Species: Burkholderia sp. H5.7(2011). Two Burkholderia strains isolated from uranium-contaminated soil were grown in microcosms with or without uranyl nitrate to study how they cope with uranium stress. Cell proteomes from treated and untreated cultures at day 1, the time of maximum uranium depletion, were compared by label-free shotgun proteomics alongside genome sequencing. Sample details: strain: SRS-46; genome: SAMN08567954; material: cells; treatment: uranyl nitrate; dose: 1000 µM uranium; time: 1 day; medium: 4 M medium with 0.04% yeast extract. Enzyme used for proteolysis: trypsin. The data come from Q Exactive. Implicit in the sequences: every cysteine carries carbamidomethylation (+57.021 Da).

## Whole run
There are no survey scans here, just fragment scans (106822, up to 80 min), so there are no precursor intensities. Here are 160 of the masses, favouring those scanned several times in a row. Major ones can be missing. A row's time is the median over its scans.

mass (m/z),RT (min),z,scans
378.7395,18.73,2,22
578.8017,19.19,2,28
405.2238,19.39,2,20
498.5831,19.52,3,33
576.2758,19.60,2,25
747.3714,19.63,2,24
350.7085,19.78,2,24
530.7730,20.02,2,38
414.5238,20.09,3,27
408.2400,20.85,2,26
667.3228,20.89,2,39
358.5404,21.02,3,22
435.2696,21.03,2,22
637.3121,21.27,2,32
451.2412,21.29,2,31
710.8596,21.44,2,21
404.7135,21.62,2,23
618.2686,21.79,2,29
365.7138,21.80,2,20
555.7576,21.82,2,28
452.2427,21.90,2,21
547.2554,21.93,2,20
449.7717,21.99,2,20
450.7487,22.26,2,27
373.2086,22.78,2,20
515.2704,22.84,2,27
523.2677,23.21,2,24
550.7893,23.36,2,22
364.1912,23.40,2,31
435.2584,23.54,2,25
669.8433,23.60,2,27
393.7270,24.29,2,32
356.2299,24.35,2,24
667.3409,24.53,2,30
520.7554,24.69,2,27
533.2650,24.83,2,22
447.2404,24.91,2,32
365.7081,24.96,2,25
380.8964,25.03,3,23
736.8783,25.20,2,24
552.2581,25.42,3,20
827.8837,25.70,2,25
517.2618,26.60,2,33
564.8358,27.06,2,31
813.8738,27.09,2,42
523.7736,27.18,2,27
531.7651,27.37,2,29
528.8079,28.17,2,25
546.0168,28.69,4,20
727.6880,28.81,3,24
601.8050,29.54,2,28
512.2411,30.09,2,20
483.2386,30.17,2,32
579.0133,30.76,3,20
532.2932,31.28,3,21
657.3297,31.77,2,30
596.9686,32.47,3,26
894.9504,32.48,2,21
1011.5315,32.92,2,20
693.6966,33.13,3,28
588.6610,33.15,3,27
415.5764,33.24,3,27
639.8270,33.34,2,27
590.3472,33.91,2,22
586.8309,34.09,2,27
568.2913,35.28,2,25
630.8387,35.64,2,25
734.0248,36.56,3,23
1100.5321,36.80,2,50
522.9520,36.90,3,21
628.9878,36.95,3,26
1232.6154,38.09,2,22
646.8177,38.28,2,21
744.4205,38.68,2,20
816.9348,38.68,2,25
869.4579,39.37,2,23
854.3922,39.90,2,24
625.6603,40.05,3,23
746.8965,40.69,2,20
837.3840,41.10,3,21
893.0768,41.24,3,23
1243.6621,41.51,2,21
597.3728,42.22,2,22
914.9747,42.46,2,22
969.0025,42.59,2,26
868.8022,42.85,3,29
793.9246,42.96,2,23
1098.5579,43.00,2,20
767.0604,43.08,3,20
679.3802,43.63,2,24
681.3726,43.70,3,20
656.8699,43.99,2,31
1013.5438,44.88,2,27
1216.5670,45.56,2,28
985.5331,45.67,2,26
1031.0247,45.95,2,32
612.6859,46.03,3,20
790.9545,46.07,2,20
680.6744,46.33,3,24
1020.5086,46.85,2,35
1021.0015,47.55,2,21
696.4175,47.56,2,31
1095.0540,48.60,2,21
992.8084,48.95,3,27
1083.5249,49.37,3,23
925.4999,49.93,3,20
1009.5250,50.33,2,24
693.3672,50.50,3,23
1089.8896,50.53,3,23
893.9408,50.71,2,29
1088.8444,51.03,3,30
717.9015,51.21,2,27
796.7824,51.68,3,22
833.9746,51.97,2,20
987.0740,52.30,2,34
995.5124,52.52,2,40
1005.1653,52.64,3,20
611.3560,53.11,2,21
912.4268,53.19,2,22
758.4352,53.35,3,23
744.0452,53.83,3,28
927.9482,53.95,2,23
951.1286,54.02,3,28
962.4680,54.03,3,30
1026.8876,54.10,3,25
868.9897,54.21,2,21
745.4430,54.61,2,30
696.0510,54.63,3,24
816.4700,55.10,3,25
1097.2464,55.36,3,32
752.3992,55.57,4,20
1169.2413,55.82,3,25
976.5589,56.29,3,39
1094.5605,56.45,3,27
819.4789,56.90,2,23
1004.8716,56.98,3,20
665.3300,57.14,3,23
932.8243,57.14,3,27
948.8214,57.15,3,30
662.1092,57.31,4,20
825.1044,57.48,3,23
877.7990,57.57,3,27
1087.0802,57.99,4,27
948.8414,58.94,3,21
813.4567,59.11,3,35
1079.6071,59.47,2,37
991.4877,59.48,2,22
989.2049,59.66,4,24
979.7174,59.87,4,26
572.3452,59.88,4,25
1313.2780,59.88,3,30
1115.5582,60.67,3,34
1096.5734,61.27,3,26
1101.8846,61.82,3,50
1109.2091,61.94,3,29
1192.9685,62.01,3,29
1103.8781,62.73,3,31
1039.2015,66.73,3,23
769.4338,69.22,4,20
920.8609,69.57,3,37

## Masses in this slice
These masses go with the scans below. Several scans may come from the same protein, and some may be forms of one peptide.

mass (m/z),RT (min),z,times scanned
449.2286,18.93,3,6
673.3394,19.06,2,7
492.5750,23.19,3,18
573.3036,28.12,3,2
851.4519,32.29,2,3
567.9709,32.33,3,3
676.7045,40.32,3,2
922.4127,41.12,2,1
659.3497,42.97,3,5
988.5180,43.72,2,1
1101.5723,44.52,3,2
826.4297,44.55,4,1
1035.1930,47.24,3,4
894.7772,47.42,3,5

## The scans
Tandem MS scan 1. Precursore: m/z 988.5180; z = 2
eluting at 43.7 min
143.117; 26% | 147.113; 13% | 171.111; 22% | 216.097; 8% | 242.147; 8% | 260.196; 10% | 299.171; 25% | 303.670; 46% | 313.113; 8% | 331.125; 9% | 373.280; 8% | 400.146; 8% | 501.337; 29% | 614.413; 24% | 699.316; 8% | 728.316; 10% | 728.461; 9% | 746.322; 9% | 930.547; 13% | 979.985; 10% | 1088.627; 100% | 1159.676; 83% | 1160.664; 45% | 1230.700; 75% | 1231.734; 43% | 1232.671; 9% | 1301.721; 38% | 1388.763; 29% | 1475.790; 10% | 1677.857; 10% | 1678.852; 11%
Call: GLQSDSSAAATGTTNLGALLK, 0.99
From: 30S ribosomal protein S1 (C5615_20705, A0A2S8IN63, Burkholderia cepacia)
Labelled peaks: a2 = 143.117; y1 = 147.113; b2 = 171.111; internal-QS = 216.097; internal-LQ = 242.147; y2 = 260.196; b3 = 299.171; internal-QSD-18 = 313.113; internal-QSD = 331.125; y3 = 373.280; y5 = 501.337; y6 = 614.413; b8-18 = 728.316; y7 = 728.461; b8 = 746.322; y9 = 930.547; y11 = 1088.627; y12 = 1159.676; y13 = 1230.700; y14 = 1301.721; y15 = 1388.763; y16 = 1475.790; y18 = 1677.857; y18 13C = 1678.852

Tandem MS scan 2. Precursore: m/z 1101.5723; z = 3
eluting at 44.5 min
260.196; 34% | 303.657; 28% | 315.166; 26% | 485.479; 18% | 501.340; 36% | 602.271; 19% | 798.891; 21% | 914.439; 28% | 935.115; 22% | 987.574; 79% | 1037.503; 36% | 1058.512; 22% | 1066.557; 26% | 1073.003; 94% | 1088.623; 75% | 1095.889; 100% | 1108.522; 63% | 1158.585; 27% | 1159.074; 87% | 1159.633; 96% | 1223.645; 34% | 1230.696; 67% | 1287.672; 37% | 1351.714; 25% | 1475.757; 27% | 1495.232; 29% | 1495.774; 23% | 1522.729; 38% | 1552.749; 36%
Against scan 1, this peptide measures about 1326.67 Da heavier. Recurring here: scan 1's y2, y5, y11 and y13.
Call: AKDSAEQQEAIRGLQSDSSAAATGTTNLGALLK, 0.90
From: 30S ribosomal protein S1 (C5615_20705, A0A2S8IN63, Burkholderia cepacia)
Labelled peaks: y2 = 260.196; b3 = 315.166; y5 = 501.340; b6 = 602.271; b17^2 = 914.439; y10 = 987.574; y22^2 = 1066.557; y11 = 1088.623; precursor-17^3 = 1095.889; y13 = 1230.696

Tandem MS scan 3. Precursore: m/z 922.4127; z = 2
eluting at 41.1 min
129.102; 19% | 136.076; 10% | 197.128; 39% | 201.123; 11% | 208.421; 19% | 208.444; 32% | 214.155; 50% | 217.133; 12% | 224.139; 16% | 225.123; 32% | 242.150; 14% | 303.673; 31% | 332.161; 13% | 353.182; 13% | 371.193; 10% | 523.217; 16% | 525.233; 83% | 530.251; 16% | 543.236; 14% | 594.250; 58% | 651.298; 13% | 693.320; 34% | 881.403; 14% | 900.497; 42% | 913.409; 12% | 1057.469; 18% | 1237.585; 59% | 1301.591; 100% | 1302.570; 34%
Call: QLEGDPFSNYVAM[Oxidation]NDK, 0.90
From: 30S ribosomal protein S1 (C5615_20705, A0A2S8IN63, Burkholderia cepacia)
Labelled peaks: y1-18 = 129.102; immonium Y = 136.076; a2 = 214.155; b2-18 = 224.139; b2-17 = 225.123; b2 = 242.150; internal-PFS = 332.161; b3-18 = 353.182; b3 = 371.193; y4 = 523.217; b5-18 = 525.233; b5 = 543.236; y5 = 594.250; y11^2 = 651.298; y6 = 693.320; precursor-18^2 = 913.409; y9 = 1057.469; y11-64 = 1237.585; y11 = 1301.591

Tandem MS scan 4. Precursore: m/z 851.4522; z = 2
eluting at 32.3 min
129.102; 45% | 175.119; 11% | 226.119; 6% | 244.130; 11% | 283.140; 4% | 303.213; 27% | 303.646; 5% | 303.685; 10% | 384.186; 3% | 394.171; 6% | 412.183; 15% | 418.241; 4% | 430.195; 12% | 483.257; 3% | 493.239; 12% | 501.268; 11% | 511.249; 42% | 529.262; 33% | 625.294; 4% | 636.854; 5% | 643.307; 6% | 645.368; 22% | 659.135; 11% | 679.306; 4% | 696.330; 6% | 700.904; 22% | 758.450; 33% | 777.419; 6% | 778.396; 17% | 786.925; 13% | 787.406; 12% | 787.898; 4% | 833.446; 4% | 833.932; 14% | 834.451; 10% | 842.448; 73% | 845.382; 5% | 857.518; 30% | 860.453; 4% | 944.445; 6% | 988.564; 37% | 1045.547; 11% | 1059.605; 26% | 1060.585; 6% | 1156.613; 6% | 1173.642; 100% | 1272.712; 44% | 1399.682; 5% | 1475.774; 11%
Call: EGDKVNAMVINIDRK, 0.99
From: 30S ribosomal protein S1 (C5615_20705, A0A2S8IN63, Burkholderia cepacia)
Labelled peaks: y1-18 = 129.102; internal-DK = 244.130; y2 = 303.213; b4-18 = 412.183; y3 = 418.241; b4 = 430.195; a5 = 501.268; b5-18 = 511.249; b5 = 529.262; b6-18 = 625.294; y11^2 = 636.854; b6 = 643.307; y5 = 645.368; b7-18 = 696.330; y12^2 = 700.904; y6 = 758.450; b14^2 = 778.396; y14^2 = 786.925; precursor-18^2 = 842.448; b8 = 845.382; y7 = 857.518; b9 = 944.445; y8 = 988.564; y9 = 1059.605; y10-17 = 1156.613; y10 = 1173.642; y11 = 1272.712; b13 = 1399.682

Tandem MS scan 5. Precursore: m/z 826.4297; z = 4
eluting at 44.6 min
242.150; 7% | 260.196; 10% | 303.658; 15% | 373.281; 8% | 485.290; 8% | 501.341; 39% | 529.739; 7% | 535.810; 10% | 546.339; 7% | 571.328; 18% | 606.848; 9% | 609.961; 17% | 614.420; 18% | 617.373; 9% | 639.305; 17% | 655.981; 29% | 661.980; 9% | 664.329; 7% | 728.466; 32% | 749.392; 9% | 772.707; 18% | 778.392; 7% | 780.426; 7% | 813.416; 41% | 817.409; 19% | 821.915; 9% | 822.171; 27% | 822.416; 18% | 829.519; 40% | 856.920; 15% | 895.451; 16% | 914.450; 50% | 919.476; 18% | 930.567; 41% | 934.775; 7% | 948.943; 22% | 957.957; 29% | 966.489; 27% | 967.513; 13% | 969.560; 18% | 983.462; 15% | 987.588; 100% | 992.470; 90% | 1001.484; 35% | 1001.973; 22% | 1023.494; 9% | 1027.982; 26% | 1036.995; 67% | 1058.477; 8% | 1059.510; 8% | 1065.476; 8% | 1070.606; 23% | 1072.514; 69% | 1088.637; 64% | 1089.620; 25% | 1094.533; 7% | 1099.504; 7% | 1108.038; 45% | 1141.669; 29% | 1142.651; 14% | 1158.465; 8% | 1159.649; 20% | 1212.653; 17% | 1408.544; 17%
The same neutral mass as scan 2, in a different charge state and at about the same time. Shared peaks include scan 2's b17^2, y2, y5, y10 and y11.
Call: AKDSAEQQEAIRGLQSDSSAAATGTTNLGALLK, 0.99
From: 30S ribosomal protein S1 (C5615_20705, A0A2S8IN63, Burkholderia cepacia)
Labelled peaks: internal-LQ = 242.150; y2 = 260.196; y3 = 373.281; y10-18^2 = 485.290; y5 = 501.341; b10^2 = 529.739; y11-18^2 = 535.810; y12-18^2 = 571.328; y13-18^2 = 606.848; b17^3 = 609.961; y6 = 614.420; b12^2 = 664.329; y7 = 728.466; b14^2 = 749.392; b23^3 = 772.707; b15^2 = 813.416; precursor-18^4 = 821.915; precursor-17^4 = 822.171; precursor-17^4 13C = 822.416; y8 = 829.519; b16^2 = 856.920; b17^2 = 914.450; y9 = 930.567; b28^3 = 934.775; b18-18^2 = 948.943; b18^2 = 957.957; y10-18 = 969.560; y10 = 987.588; b19-18^2 = 992.470; b19^2 = 1001.484; b20-18^2 = 1027.982; b20^2 = 1036.995; b10 = 1058.477; y11-18 = 1070.606; b21^2 = 1072.514; y11 = 1088.637; b22-17^2 = 1099.504; b22^2 = 1108.038; y12-18 = 1141.669; y12-17 = 1142.651; y12 = 1159.649

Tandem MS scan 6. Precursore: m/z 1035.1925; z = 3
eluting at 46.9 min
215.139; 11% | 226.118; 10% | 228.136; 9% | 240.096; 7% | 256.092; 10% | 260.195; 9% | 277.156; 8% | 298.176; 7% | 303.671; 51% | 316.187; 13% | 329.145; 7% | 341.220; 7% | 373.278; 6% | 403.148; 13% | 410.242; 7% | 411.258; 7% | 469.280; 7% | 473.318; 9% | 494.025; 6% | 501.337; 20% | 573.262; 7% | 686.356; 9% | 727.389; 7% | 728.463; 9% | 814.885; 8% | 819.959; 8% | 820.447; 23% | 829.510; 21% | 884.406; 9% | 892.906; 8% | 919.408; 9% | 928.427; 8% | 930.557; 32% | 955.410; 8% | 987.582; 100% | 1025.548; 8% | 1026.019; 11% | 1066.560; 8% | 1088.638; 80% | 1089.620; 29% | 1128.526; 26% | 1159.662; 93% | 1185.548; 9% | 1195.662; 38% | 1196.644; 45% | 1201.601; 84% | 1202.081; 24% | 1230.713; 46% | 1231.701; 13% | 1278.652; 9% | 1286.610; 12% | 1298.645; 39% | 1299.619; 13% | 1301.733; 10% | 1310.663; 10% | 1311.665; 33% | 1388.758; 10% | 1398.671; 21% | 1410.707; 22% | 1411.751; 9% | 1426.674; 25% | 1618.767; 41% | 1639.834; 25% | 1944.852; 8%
Against scan 5, this peptide measures about 199.13 Da lighter. Recurring here: scan 5's y3, y5, y7, y8, y9, y10, y11 and y12. Moved by the same mass, divided by the ion's charge: that scan's b17^2 to 814.885 (b15^2 here).
Call: DSAEQQEAIRGLQSDSSAAATGTTNLGALLK, 0.99
From: 30S ribosomal protein S1 (C5615_20705, A0A2S8IN63, Burkholderia cepacia)
Labelled peaks: b3-18 = 256.092; y2 = 260.195; internal-AEQ = 329.145; y3 = 373.278; b4 = 403.148; y5 = 501.337; y7 = 728.463; b15^2 = 814.885; y8 = 829.510; b17-18^2 = 892.906; b18-18^2 = 928.427; y9 = 930.557; b9-17 = 955.410; y10 = 987.582; y22^2 = 1066.560; y11 = 1088.638; b10 = 1128.526; y12 = 1159.662; b11 = 1185.548; y13 = 1230.713; y26-17^2 = 1278.652; b12 = 1298.645; y14 = 1301.733; y15 = 1388.758; b13 = 1426.674; b19 = 1944.852

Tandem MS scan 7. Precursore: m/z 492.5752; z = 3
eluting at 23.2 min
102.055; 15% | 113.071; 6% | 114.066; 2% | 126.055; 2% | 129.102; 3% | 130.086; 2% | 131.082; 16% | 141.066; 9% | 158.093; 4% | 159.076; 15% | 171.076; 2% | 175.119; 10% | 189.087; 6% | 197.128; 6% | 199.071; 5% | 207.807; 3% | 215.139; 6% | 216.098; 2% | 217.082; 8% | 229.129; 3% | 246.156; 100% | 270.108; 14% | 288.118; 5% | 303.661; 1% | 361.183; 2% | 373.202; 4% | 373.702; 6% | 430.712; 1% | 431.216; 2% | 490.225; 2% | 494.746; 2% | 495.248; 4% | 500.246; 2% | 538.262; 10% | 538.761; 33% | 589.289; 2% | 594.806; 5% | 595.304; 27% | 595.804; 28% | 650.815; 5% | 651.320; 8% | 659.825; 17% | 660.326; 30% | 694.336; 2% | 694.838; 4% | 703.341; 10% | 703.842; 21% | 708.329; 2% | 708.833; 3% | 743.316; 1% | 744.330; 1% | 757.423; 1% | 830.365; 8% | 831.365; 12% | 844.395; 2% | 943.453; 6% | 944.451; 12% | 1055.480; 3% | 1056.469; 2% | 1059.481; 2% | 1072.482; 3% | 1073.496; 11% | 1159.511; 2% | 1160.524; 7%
Call: ASEISQDRVEDAR, 0.99
From: 30S ribosomal protein S1 (C5615_20705, A0A2S8IN63, Burkholderia cepacia)
Labelled peaks: immonium E = 102.055; a2 = 131.082; b2-18 = 141.066; y1-17 = 158.093; b2 = 159.076; y1 = 175.119; y2-17 = 229.129; y2 = 246.156; b3-18 = 270.108; b3 = 288.118; y3 = 361.183; y6^2 = 373.202; y7^2 = 430.712; y4 = 490.225; y8^2 = 494.746; internal-DRVE = 500.246; y9^2 = 538.262; y5 = 589.289; y10^2 = 594.806; y11-17^2 = 650.815; y11-17^2 13C = 651.320; y12-17^2 = 694.336

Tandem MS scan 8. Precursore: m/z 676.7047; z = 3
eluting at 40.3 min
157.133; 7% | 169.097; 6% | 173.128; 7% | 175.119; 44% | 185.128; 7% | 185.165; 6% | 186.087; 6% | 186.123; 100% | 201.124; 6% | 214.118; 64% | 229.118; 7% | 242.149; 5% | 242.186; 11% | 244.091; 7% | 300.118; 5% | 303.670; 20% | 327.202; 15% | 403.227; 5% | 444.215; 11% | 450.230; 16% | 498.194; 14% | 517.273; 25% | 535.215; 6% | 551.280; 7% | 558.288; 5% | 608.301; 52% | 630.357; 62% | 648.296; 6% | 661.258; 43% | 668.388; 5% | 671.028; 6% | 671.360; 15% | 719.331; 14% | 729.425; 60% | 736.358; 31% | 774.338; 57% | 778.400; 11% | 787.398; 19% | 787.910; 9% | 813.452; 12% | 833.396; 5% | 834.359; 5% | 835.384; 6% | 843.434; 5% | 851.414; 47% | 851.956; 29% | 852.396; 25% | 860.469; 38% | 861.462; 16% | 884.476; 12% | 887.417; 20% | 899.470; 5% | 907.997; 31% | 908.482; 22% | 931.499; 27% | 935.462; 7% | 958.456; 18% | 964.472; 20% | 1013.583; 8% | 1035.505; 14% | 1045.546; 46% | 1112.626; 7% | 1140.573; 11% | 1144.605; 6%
Call: NVLKEGDKVNAMVINIDR, 0.99
From: 30S ribosomal protein S1 (C5615_20705, A0A2S8IN63, Burkholderia cepacia)
Labelled peaks: y1 = 175.119; internal-NA = 186.087; a2 = 186.123; internal-ID-28 = 201.124; b2 = 214.118; internal-ID = 229.118; internal-LK = 242.186; b3 = 327.202; y3 = 403.227; y4 = 517.273; y5 = 630.357; precursor-17^3 = 671.028; y6 = 729.425; y14-18^2 = 778.400; y14^2 = 787.398; b15^2 = 813.452; y7-17 = 843.434; y7 = 860.469; b16-17^2 = 861.462; b8 = 884.476; y16-17^2 = 899.470; y16^2 = 907.997; y8 = 931.499; y9 = 1045.546; y10 = 1144.605

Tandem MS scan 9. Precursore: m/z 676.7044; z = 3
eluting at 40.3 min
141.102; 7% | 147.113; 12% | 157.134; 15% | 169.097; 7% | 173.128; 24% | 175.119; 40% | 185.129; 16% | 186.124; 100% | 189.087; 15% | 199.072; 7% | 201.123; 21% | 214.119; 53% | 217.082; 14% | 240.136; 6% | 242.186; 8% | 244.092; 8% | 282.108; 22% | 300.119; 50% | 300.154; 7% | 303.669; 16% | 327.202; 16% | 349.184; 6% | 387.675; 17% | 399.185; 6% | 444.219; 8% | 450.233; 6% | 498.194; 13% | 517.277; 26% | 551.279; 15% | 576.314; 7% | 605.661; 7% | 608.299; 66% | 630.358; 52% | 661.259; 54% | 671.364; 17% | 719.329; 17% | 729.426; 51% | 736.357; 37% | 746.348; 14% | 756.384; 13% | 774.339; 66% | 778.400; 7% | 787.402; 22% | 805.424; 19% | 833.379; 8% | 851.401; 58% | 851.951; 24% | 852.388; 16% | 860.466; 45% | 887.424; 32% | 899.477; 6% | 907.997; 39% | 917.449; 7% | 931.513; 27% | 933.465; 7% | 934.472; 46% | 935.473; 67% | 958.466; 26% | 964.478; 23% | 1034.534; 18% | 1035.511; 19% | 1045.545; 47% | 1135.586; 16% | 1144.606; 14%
Same precursor as scan 8 and at about the same time. Shared peaks include scan 8's y4, y5, y6, y7, y9, y10, y14^2 and y16^2.
Call: NVLKEGDKVNAMVINIDR, 0.99
From: 30S ribosomal protein S1 (C5615_20705, A0A2S8IN63, Burkholderia cepacia)
Labelled peaks: y1 = 175.119; a2 = 186.124; b2 = 214.119; b3 = 327.202; y4 = 517.277; y16^3 = 605.661; y5 = 630.358; y6 = 729.426; b7 = 756.384; y14-18^2 = 778.400; y14^2 = 787.402; y7 = 860.466; y16-17^2 = 899.477; y16^2 = 907.997; y9 = 1045.545; y10 = 1144.606

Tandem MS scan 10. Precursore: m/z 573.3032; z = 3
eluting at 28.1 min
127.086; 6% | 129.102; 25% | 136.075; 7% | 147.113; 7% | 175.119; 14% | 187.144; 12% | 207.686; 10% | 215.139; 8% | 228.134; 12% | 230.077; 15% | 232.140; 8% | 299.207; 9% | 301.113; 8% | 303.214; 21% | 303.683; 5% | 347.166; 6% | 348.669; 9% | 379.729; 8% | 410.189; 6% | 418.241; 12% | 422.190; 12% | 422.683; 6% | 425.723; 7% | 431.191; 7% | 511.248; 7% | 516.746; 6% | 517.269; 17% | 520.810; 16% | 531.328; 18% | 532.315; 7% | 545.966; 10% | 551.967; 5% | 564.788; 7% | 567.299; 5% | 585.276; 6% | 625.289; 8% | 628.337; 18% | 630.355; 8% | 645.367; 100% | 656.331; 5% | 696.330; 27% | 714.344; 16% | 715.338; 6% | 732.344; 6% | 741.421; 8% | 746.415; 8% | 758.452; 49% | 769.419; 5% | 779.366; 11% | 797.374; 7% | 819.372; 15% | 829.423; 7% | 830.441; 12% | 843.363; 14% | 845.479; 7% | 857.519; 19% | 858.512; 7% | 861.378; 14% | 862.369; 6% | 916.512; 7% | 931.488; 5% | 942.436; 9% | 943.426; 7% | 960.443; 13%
Compared with scan 4, the neutral mass is about 16.00 Da heavier. Shared peaks include scan 4's y2, y3, y5, y6 and y7. Shifted by that mass: scan 4's b8 to 861.378, b9 to 960.443.
Call: EGDKVNAM[Oxidation]VINIDRK, 0.99
From: 30S ribosomal protein S1 (C5615_20705, A0A2S8IN63, Burkholderia cepacia)
Labelled peaks: y1-18 = 129.102; y1 = 147.113; internal-IN = 228.134; y2 = 303.214; b7-18^2 = 348.669; y6^2 = 379.729; y3 = 418.241; b8-18^2 = 422.190; b8^2 = 431.191; b5-18 = 511.248; y4 = 531.328; precursor-64^3 = 551.967; precursor-18^3 = 567.299; b6-18 = 625.289; y5-17 = 628.337; y5 = 645.367; b7-18 = 696.330; b7 = 714.344; y6-17 = 741.421; y6 = 758.452; b8-64 = 797.374; b8-18 = 843.363; y7 = 857.519; b8 = 861.378; b9-18 = 942.436; b9-17 = 943.426; b9 = 960.443

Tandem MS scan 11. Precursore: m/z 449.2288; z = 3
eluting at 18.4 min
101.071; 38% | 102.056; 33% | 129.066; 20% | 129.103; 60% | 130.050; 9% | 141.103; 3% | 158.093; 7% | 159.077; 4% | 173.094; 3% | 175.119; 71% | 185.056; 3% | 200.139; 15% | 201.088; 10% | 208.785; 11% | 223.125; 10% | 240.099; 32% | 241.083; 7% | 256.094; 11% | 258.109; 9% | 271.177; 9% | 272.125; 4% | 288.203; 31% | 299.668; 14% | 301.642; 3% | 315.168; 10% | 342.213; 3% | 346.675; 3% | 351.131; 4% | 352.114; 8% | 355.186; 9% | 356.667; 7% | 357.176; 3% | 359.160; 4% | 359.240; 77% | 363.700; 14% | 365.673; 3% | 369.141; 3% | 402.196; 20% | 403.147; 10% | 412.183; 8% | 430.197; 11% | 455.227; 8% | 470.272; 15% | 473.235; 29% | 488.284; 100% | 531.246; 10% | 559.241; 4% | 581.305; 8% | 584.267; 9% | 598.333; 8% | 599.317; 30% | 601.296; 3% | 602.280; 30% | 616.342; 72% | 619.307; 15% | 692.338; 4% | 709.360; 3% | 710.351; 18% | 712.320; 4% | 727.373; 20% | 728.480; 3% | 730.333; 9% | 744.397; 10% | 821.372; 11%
Call: AKDSAEQQEAIR, 0.98
From: 30S ribosomal protein S1 (C5615_20705, A0A2S8IN63, Burkholderia cepacia)
Labelled peaks: immonium Q = 101.071; immonium E = 102.056; y1-17 = 158.093; internal-SA = 159.077; internal-AE-28 = 173.094; y1 = 175.119; b2 = 200.139; internal-AE = 201.088; internal-EQ-18 = 240.099; internal-EQ = 258.109; y2-17 = 271.177; y2 = 288.203; y5-18^2 = 299.668; b6^2 = 301.642; b3 = 315.168; y3-17 = 342.213; b7-18^2 = 356.667; y3 = 359.240; y6-18^2 = 363.700; b7^2 = 365.673; b4 = 402.196; internal-DSAE = 403.147; b5-18 = 455.227; y4-18 = 470.272; b5 = 473.235; y4 = 488.284; b6-18 = 584.267; y5-18 = 598.333; y5-17 = 599.317; b6 = 602.280; y5 = 616.342; b7-18 = 712.320; y6-17 = 727.373; b7 = 730.333; y6 = 744.397

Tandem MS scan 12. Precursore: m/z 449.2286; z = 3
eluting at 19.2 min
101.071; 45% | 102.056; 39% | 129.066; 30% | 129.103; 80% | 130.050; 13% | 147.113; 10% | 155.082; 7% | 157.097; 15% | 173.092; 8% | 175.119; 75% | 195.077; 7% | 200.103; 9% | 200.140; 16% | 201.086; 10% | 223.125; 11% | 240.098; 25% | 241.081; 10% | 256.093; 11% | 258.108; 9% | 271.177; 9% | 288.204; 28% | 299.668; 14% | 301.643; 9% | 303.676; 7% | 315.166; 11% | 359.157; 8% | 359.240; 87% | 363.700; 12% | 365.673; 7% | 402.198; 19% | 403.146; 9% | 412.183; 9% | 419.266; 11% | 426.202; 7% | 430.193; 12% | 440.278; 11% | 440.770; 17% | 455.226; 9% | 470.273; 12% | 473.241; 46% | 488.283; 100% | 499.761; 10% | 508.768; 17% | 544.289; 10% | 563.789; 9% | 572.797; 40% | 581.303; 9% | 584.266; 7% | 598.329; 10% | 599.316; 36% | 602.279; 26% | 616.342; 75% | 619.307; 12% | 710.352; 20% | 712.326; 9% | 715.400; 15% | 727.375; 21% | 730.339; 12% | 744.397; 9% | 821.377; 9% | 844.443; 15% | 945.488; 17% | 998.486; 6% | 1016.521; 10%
Same precursor as scan 11. Recurring here: that scan's b7, b7^2, y1, y2, y3, y4, y5 and y6.
Call: AKDSAEQQEAIR, 0.99
From: 30S ribosomal protein S1 (C5615_20705, A0A2S8IN63, Burkholderia cepacia)
Labelled peaks: immonium Q = 101.071; immonium E = 102.056; internal-AE-28 = 173.092; y1 = 175.119; b2 = 200.140; internal-AE = 201.086; internal-EQ-18 = 240.098; internal-EQ = 258.108; y2-17 = 271.177; y2 = 288.204; y5-18^2 = 299.668; b6^2 = 301.643; b3 = 315.166; y3 = 359.240; y6-18^2 = 363.700; b7^2 = 365.673; b4 = 402.198; internal-DSAE = 403.146; b5-18 = 455.226; y4-18 = 470.273; b5 = 473.241; y4 = 488.283; b6-18 = 584.266; y5-18 = 598.329; y5-17 = 599.316; b6 = 602.279; y5 = 616.342; b7-18 = 712.326; y6-17 = 727.375; b7 = 730.339; y6 = 744.397

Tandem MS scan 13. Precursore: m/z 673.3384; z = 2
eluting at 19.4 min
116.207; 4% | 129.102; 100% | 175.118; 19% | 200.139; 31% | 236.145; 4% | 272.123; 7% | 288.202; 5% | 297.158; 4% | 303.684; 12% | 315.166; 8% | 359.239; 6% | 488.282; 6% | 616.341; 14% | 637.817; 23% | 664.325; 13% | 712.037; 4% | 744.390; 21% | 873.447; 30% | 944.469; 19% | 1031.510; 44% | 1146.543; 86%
Same neutral mass as scan 12, in a different charge state and at about the same time. Recurring here: scan 12's b2, b3, y1, y2, y3, y4, y5 and y6.
Call: AKDSAEQQEAIR, 0.99
From: 30S ribosomal protein S1 (C5615_20705, A0A2S8IN63, Burkholderia cepacia)
Labelled peaks: y1 = 175.118; b2 = 200.139; y2 = 288.202; b3-18 = 297.158; b3 = 315.166; y3 = 359.239; y4 = 488.282; y5 = 616.341; y11^2 = 637.817; precursor-18^2 = 664.325; y6 = 744.390; y7 = 873.447; y8 = 944.469; y9 = 1031.510; y10 = 1146.543

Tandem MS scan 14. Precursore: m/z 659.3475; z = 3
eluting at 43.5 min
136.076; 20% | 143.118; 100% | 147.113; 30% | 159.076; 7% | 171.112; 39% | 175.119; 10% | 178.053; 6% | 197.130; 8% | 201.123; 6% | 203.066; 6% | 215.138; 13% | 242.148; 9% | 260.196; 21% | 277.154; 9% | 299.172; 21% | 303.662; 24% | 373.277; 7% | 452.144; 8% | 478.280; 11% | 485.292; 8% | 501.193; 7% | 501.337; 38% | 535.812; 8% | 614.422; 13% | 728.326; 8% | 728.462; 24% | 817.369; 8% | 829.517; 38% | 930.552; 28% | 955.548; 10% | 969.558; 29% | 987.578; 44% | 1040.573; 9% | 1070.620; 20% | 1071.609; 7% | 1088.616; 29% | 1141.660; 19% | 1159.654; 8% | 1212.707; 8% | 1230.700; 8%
The same neutral mass as scan 1, in a different charge state and at about the same time. Shared peaks include scan 1's y3, y5, y6, y7, y9, y11, y12 and y13.
Call: GLQSDSSAAATGTTNLGALLK, 0.99
From: 30S ribosomal protein S1 (C5615_20705, A0A2S8IN63, Burkholderia cepacia)
Labelled peaks: a2 = 143.118; y1 = 147.113; internal-SA = 159.076; b2 = 171.112; internal-SD = 203.066; internal-LQ = 242.148; y2 = 260.196; b3 = 299.172; y3 = 373.277; y10-18^2 = 485.292; y5 = 501.337; y11-18^2 = 535.812; y6 = 614.422; b8-18 = 728.326; y7 = 728.462; b9 = 817.369; y8 = 829.517; y9 = 930.552; y10-18 = 969.558; y10 = 987.578; y11-18 = 1070.620; y11-17 = 1071.609; y11 = 1088.616; y12-18 = 1141.660; y12 = 1159.654; y13-18 = 1212.707; y13 = 1230.700

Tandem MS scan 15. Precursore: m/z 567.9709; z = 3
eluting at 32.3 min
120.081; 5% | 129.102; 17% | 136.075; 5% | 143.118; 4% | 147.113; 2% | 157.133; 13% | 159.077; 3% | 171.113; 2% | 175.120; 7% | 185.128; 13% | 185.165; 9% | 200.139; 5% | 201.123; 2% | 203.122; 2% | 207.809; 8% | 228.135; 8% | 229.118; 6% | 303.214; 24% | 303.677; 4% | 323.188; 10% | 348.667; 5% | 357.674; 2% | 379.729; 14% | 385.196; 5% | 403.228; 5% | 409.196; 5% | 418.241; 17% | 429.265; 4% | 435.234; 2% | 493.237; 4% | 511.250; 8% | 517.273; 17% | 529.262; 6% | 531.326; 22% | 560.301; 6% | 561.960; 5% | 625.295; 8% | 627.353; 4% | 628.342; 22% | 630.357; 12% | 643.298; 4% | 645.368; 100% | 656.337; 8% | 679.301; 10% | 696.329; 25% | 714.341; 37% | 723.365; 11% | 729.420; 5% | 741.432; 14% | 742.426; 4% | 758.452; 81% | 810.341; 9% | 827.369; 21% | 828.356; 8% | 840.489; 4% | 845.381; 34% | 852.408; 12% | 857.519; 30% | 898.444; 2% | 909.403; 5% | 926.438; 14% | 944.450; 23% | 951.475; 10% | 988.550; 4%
Same neutral mass as scan 4, at another charge and at about the same time. Shared peaks include scan 4's b6, b8, b9, y2, y3, y5, y6 and y7.
Call: EGDKVNAMVINIDRK, 0.99
From: 30S ribosomal protein S1 (C5615_20705, A0A2S8IN63, Burkholderia cepacia)
Labelled peaks: y1-18 = 129.102; y1 = 147.113; a2 = 159.077; internal-IN-28 = 200.139; internal-ID-28 = 201.123; internal-IN = 228.135; internal-ID = 229.118; y2 = 303.214; y5^2 = 323.188; b7-18^2 = 348.667; b7^2 = 357.674; y6^2 = 379.729; y3 = 418.241; y7^2 = 429.265; b5-18 = 511.250; b5 = 529.262; y4 = 531.326; b6-18 = 625.295; y5-18 = 627.353; y5-17 = 628.342; b6 = 643.298; y5 = 645.368; b7-18 = 696.329; b7 = 714.341; y6-17 = 741.432; y6 = 758.452; b8-18 = 827.369; b8-17 = 828.356; y7-17 = 840.489; b8 = 845.381; y7 = 857.519; b9-18 = 926.438; b9 = 944.450
Apparently also in the isolation window: ALVEYGADAVK (2+, m/z 568.30): b2 = 185.128; y6 = 560.301; y7 = 723.365; y8 = 852.408; y9 = 951.475

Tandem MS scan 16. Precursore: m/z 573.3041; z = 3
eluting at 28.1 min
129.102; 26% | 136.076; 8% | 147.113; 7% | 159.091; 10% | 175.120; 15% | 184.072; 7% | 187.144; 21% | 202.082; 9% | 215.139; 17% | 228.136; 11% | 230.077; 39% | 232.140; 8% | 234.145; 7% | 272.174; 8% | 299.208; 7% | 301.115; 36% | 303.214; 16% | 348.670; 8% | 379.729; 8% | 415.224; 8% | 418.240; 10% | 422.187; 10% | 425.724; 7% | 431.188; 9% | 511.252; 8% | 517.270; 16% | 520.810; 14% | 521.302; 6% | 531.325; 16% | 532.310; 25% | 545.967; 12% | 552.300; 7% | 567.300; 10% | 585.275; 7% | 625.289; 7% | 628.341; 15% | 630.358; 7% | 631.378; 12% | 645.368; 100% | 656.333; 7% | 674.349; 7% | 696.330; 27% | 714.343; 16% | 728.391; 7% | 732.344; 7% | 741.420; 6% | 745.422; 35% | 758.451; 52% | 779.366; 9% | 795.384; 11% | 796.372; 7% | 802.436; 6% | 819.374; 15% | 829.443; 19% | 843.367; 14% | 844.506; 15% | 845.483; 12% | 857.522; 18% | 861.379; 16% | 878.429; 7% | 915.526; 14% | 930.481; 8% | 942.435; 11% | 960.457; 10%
The same precursor as scan 10 and at about the same time. The peaks in common include that scan's y1, y2, y3, y4, y5, y6, y6^2 and y7.
Call: EGDKVNAM[Oxidation]VINIDRK, 0.99
From: 30S ribosomal protein S1 (C5615_20705, A0A2S8IN63, Burkholderia cepacia)
Labelled peaks: y1-18 = 129.102; y1 = 147.113; internal-IN = 228.136; y2 = 303.214; b7-18^2 = 348.670; y6^2 = 379.729; y3 = 418.240; b8-18^2 = 422.187; b8^2 = 431.188; b5-18 = 511.252; y4 = 531.325; precursor-18^3 = 567.300; b6-18 = 625.289; y5-17 = 628.341; y5 = 645.368; b7-18 = 696.330; b7 = 714.343; y6-17 = 741.420; y6 = 758.451; b8-18 = 843.367; y7 = 857.522; b8 = 861.379; b9-18 = 942.435

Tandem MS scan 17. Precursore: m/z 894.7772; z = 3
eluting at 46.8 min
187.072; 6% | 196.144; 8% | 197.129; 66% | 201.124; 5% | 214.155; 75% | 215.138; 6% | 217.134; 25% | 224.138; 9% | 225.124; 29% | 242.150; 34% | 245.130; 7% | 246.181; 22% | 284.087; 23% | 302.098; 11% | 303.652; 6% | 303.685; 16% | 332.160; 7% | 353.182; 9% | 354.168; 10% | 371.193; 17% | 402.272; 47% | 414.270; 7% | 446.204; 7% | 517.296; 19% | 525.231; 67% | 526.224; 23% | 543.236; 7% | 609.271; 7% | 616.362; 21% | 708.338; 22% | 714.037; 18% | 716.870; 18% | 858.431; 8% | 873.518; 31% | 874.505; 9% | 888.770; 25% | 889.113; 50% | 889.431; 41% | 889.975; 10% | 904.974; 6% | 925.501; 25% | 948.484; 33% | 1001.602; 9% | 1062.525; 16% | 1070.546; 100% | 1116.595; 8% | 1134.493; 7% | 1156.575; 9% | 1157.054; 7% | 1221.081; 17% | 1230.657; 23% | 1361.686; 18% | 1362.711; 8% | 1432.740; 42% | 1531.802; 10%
Compared with scan 3, this peptide measures about 838.50 Da heavier. Shared peaks include scan 3's b2, b3 and b5. Shifted by that mass, divided by the ion's charge: scan 3's y5 to 1432.740 (y14 here), y6 to 1531.802 (y15 here), y11^2 to 1070.546 (y20^2 here).
Call: QLEGDPFSNYVAMNDKGSIVDGVVK, 0.99
From: 30S ribosomal protein S1 (C5615_20705, A0A2S8IN63, Burkholderia cepacia)
Labelled peaks: internal-EG = 187.072; internal-SI = 201.124; a2 = 214.155; internal-PF-28 = 217.134; b2-18 = 224.138; b2-17 = 225.124; b2 = 242.150; internal-PF = 245.130; y2 = 246.181; internal-EGD-18 = 284.087; internal-EGD = 302.098; internal-PFS = 332.160; b3-18 = 353.182; b3-17 = 354.168; b3 = 371.193; y4 = 402.272; internal-PFSN = 446.204; y5 = 517.296; b5-18 = 525.231; b5-17 = 526.224; b5 = 543.236; internal-PFSNY = 609.271; y6 = 616.362; internal-PFSNYV = 708.338; y14^2 = 716.870; y9 = 873.518; precursor-18^3 = 888.770; precursor-17^3 = 889.113; y17^2 = 904.974; y18^2 = 948.484; y10 = 1001.602; y20^2 = 1070.546; b10-17 = 1134.493; y22^2 = 1156.575; y23^2 = 1221.081; y12 = 1230.657; y13 = 1361.686; y14 = 1432.740; y15 = 1531.802

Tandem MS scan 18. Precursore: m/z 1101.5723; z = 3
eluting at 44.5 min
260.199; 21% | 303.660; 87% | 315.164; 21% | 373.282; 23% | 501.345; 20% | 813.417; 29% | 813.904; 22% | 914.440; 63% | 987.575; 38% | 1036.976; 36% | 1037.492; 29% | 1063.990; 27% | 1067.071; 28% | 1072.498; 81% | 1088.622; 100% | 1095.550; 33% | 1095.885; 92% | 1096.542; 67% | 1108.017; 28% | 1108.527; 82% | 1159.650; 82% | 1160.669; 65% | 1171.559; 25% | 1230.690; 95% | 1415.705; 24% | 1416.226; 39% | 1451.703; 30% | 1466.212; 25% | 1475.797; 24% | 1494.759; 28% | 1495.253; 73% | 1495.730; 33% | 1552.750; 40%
The same precursor as scan 2 and at about the same time. Shared peaks include scan 2's b3, b17^2, y2, y5, y10, y11 and y13.
Call: AKDSAEQQEAIRGLQSDSSAAATGTTNLGALLK, 0.90
From: 30S ribosomal protein S1 (C5615_20705, A0A2S8IN63, Burkholderia cepacia)
Labelled peaks: y2 = 260.199; b3 = 315.164; y3 = 373.282; y5 = 501.345; b15^2 = 813.417; b17^2 = 914.440; y10 = 987.575; b20^2 = 1036.976; b21-17^2 = 1063.990; b21^2 = 1072.498; y11 = 1088.622; precursor-18^3 = 1095.550; precursor-17^3 = 1095.885; b22^2 = 1108.017; y12 = 1159.650; b11 = 1171.559; y13 = 1230.690; y28^2 = 1415.705; y16 = 1475.797; y30^2 = 1494.759; y30^2 13C = 1495.253

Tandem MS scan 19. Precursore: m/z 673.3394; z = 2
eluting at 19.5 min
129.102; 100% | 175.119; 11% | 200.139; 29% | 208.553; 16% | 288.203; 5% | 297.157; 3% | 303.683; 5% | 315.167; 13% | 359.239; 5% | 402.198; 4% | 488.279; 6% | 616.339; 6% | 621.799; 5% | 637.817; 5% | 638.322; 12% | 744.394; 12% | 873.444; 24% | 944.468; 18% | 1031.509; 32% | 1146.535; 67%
Same neutral mass as scan 12, in a different charge state and at about the same time. Shared peaks include that scan's b3, b4, y1, y2, y3, y4, y5 and y6.
Call: AKDSAEQQEAIR, 0.99
From: 30S ribosomal protein S1 (C5615_20705, A0A2S8IN63, Burkholderia cepacia)
Labelled peaks: y1 = 175.119; b2 = 200.139; y2 = 288.203; b3-18 = 297.157; b3 = 315.167; y3 = 359.239; b4 = 402.198; y4 = 488.279; y5 = 616.339; y11^2 = 637.817; y6 = 744.394; y7 = 873.444; y8 = 944.468; y9 = 1031.509; y10 = 1146.535

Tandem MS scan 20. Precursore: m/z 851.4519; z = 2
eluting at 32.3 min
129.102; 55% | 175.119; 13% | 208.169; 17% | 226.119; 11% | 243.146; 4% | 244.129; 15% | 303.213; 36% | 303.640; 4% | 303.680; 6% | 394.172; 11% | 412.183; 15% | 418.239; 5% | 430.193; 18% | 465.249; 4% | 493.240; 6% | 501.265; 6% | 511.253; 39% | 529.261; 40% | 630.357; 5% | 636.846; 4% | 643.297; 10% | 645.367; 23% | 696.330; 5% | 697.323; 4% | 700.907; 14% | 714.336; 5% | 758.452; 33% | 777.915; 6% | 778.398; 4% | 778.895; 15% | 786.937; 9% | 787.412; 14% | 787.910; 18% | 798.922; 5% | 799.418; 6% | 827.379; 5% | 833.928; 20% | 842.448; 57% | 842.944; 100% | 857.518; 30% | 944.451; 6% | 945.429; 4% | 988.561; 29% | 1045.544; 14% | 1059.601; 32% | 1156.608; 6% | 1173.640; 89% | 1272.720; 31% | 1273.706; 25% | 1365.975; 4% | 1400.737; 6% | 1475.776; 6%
Same precursor as scan 4 and at about the same time. Shared peaks include that scan's y6, y7, y8, y9, y10, y11, y12^2 and y14^2.
Call: EGDKVNAMVINIDRK, 0.99
From: 30S ribosomal protein S1 (C5615_20705, A0A2S8IN63, Burkholderia cepacia)
Labelled peaks: y1-18 = 129.102; internal-DK = 244.129; y2 = 303.213; b4-18 = 412.183; y3 = 418.239; b4 = 430.193; a5 = 501.265; b5-18 = 511.253; b5 = 529.261; b6 = 643.297; y5 = 645.367; b7-18 = 696.330; y12^2 = 700.907; b7 = 714.336; y6 = 758.452; y14-18^2 = 777.915; b14^2 = 778.398; y14^2 = 786.937; b8-18 = 827.379; precursor-18^2 = 842.448; precursor-17^2 = 842.944; y7 = 857.518; b9 = 944.451; y8 = 988.561; y9 = 1059.601; y10-17 = 1156.608; y10 = 1173.640; y11 = 1272.720

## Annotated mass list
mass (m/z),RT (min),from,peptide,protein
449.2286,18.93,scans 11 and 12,AKDSAEQQEAIR,30S ribosomal protein S1 (A0A2S8IN63)
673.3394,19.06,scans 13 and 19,AKDSAEQQEAIR,30S ribosomal protein S1 (A0A2S8IN63)
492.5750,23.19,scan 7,ASEISQDRVEDAR,30S ribosomal protein S1 (A0A2S8IN63)
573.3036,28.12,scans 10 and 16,EGDKVNAM[Oxidation]VINIDRK,30S ribosomal protein S1 (A0A2S8IN63)
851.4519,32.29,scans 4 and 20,EGDKVNAMVINIDRK,30S ribosomal protein S1 (A0A2S8IN63)
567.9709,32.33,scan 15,EGDKVNAMVINIDRK,30S ribosomal protein S1 (A0A2S8IN63)
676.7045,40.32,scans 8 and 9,NVLKEGDKVNAMVINIDR,30S ribosomal protein S1 (A0A2S8IN63)
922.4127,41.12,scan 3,QLEGDPFSNYVAM[Oxidation]NDK,30S ribosomal protein S1 (A0A2S8IN63)
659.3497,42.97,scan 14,GLQSDSSAAATGTTNLGALLK,30S ribosomal protein S1 (A0A2S8IN63)
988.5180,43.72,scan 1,GLQSDSSAAATGTTNLGALLK,30S ribosomal protein S1 (A0A2S8IN63)
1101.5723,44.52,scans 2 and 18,AKDSAEQQEAIRGLQSDSSAAATGTTNLGALLK,30S ribosomal protein S1 (A0A2S8IN63)
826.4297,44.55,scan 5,AKDSAEQQEAIRGLQSDSSAAATGTTNLGALLK,30S ribosomal protein S1 (A0A2S8IN63)
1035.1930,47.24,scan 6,DSAEQQEAIRGLQSDSSAAATGTTNLGALLK,30S ribosomal protein S1 (A0A2S8IN63)
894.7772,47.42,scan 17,QLEGDPFSNYVAMNDKGSIVDGVVK,30S ribosomal protein S1 (A0A2S8IN63)

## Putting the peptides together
- Scans 1, 2, 3, 4, 5, 6, 7, 8, 9, 10, 11, 12, 13, 14, 15, 16, 17, 18, 19 and 20: 9 peptides of 30S ribosomal protein S1 (C5615_20705, A0A2S8IN63, Burkholderia cepacia). These scans cover residues 444-468, 489-520 and 530-562 of its 570 residues.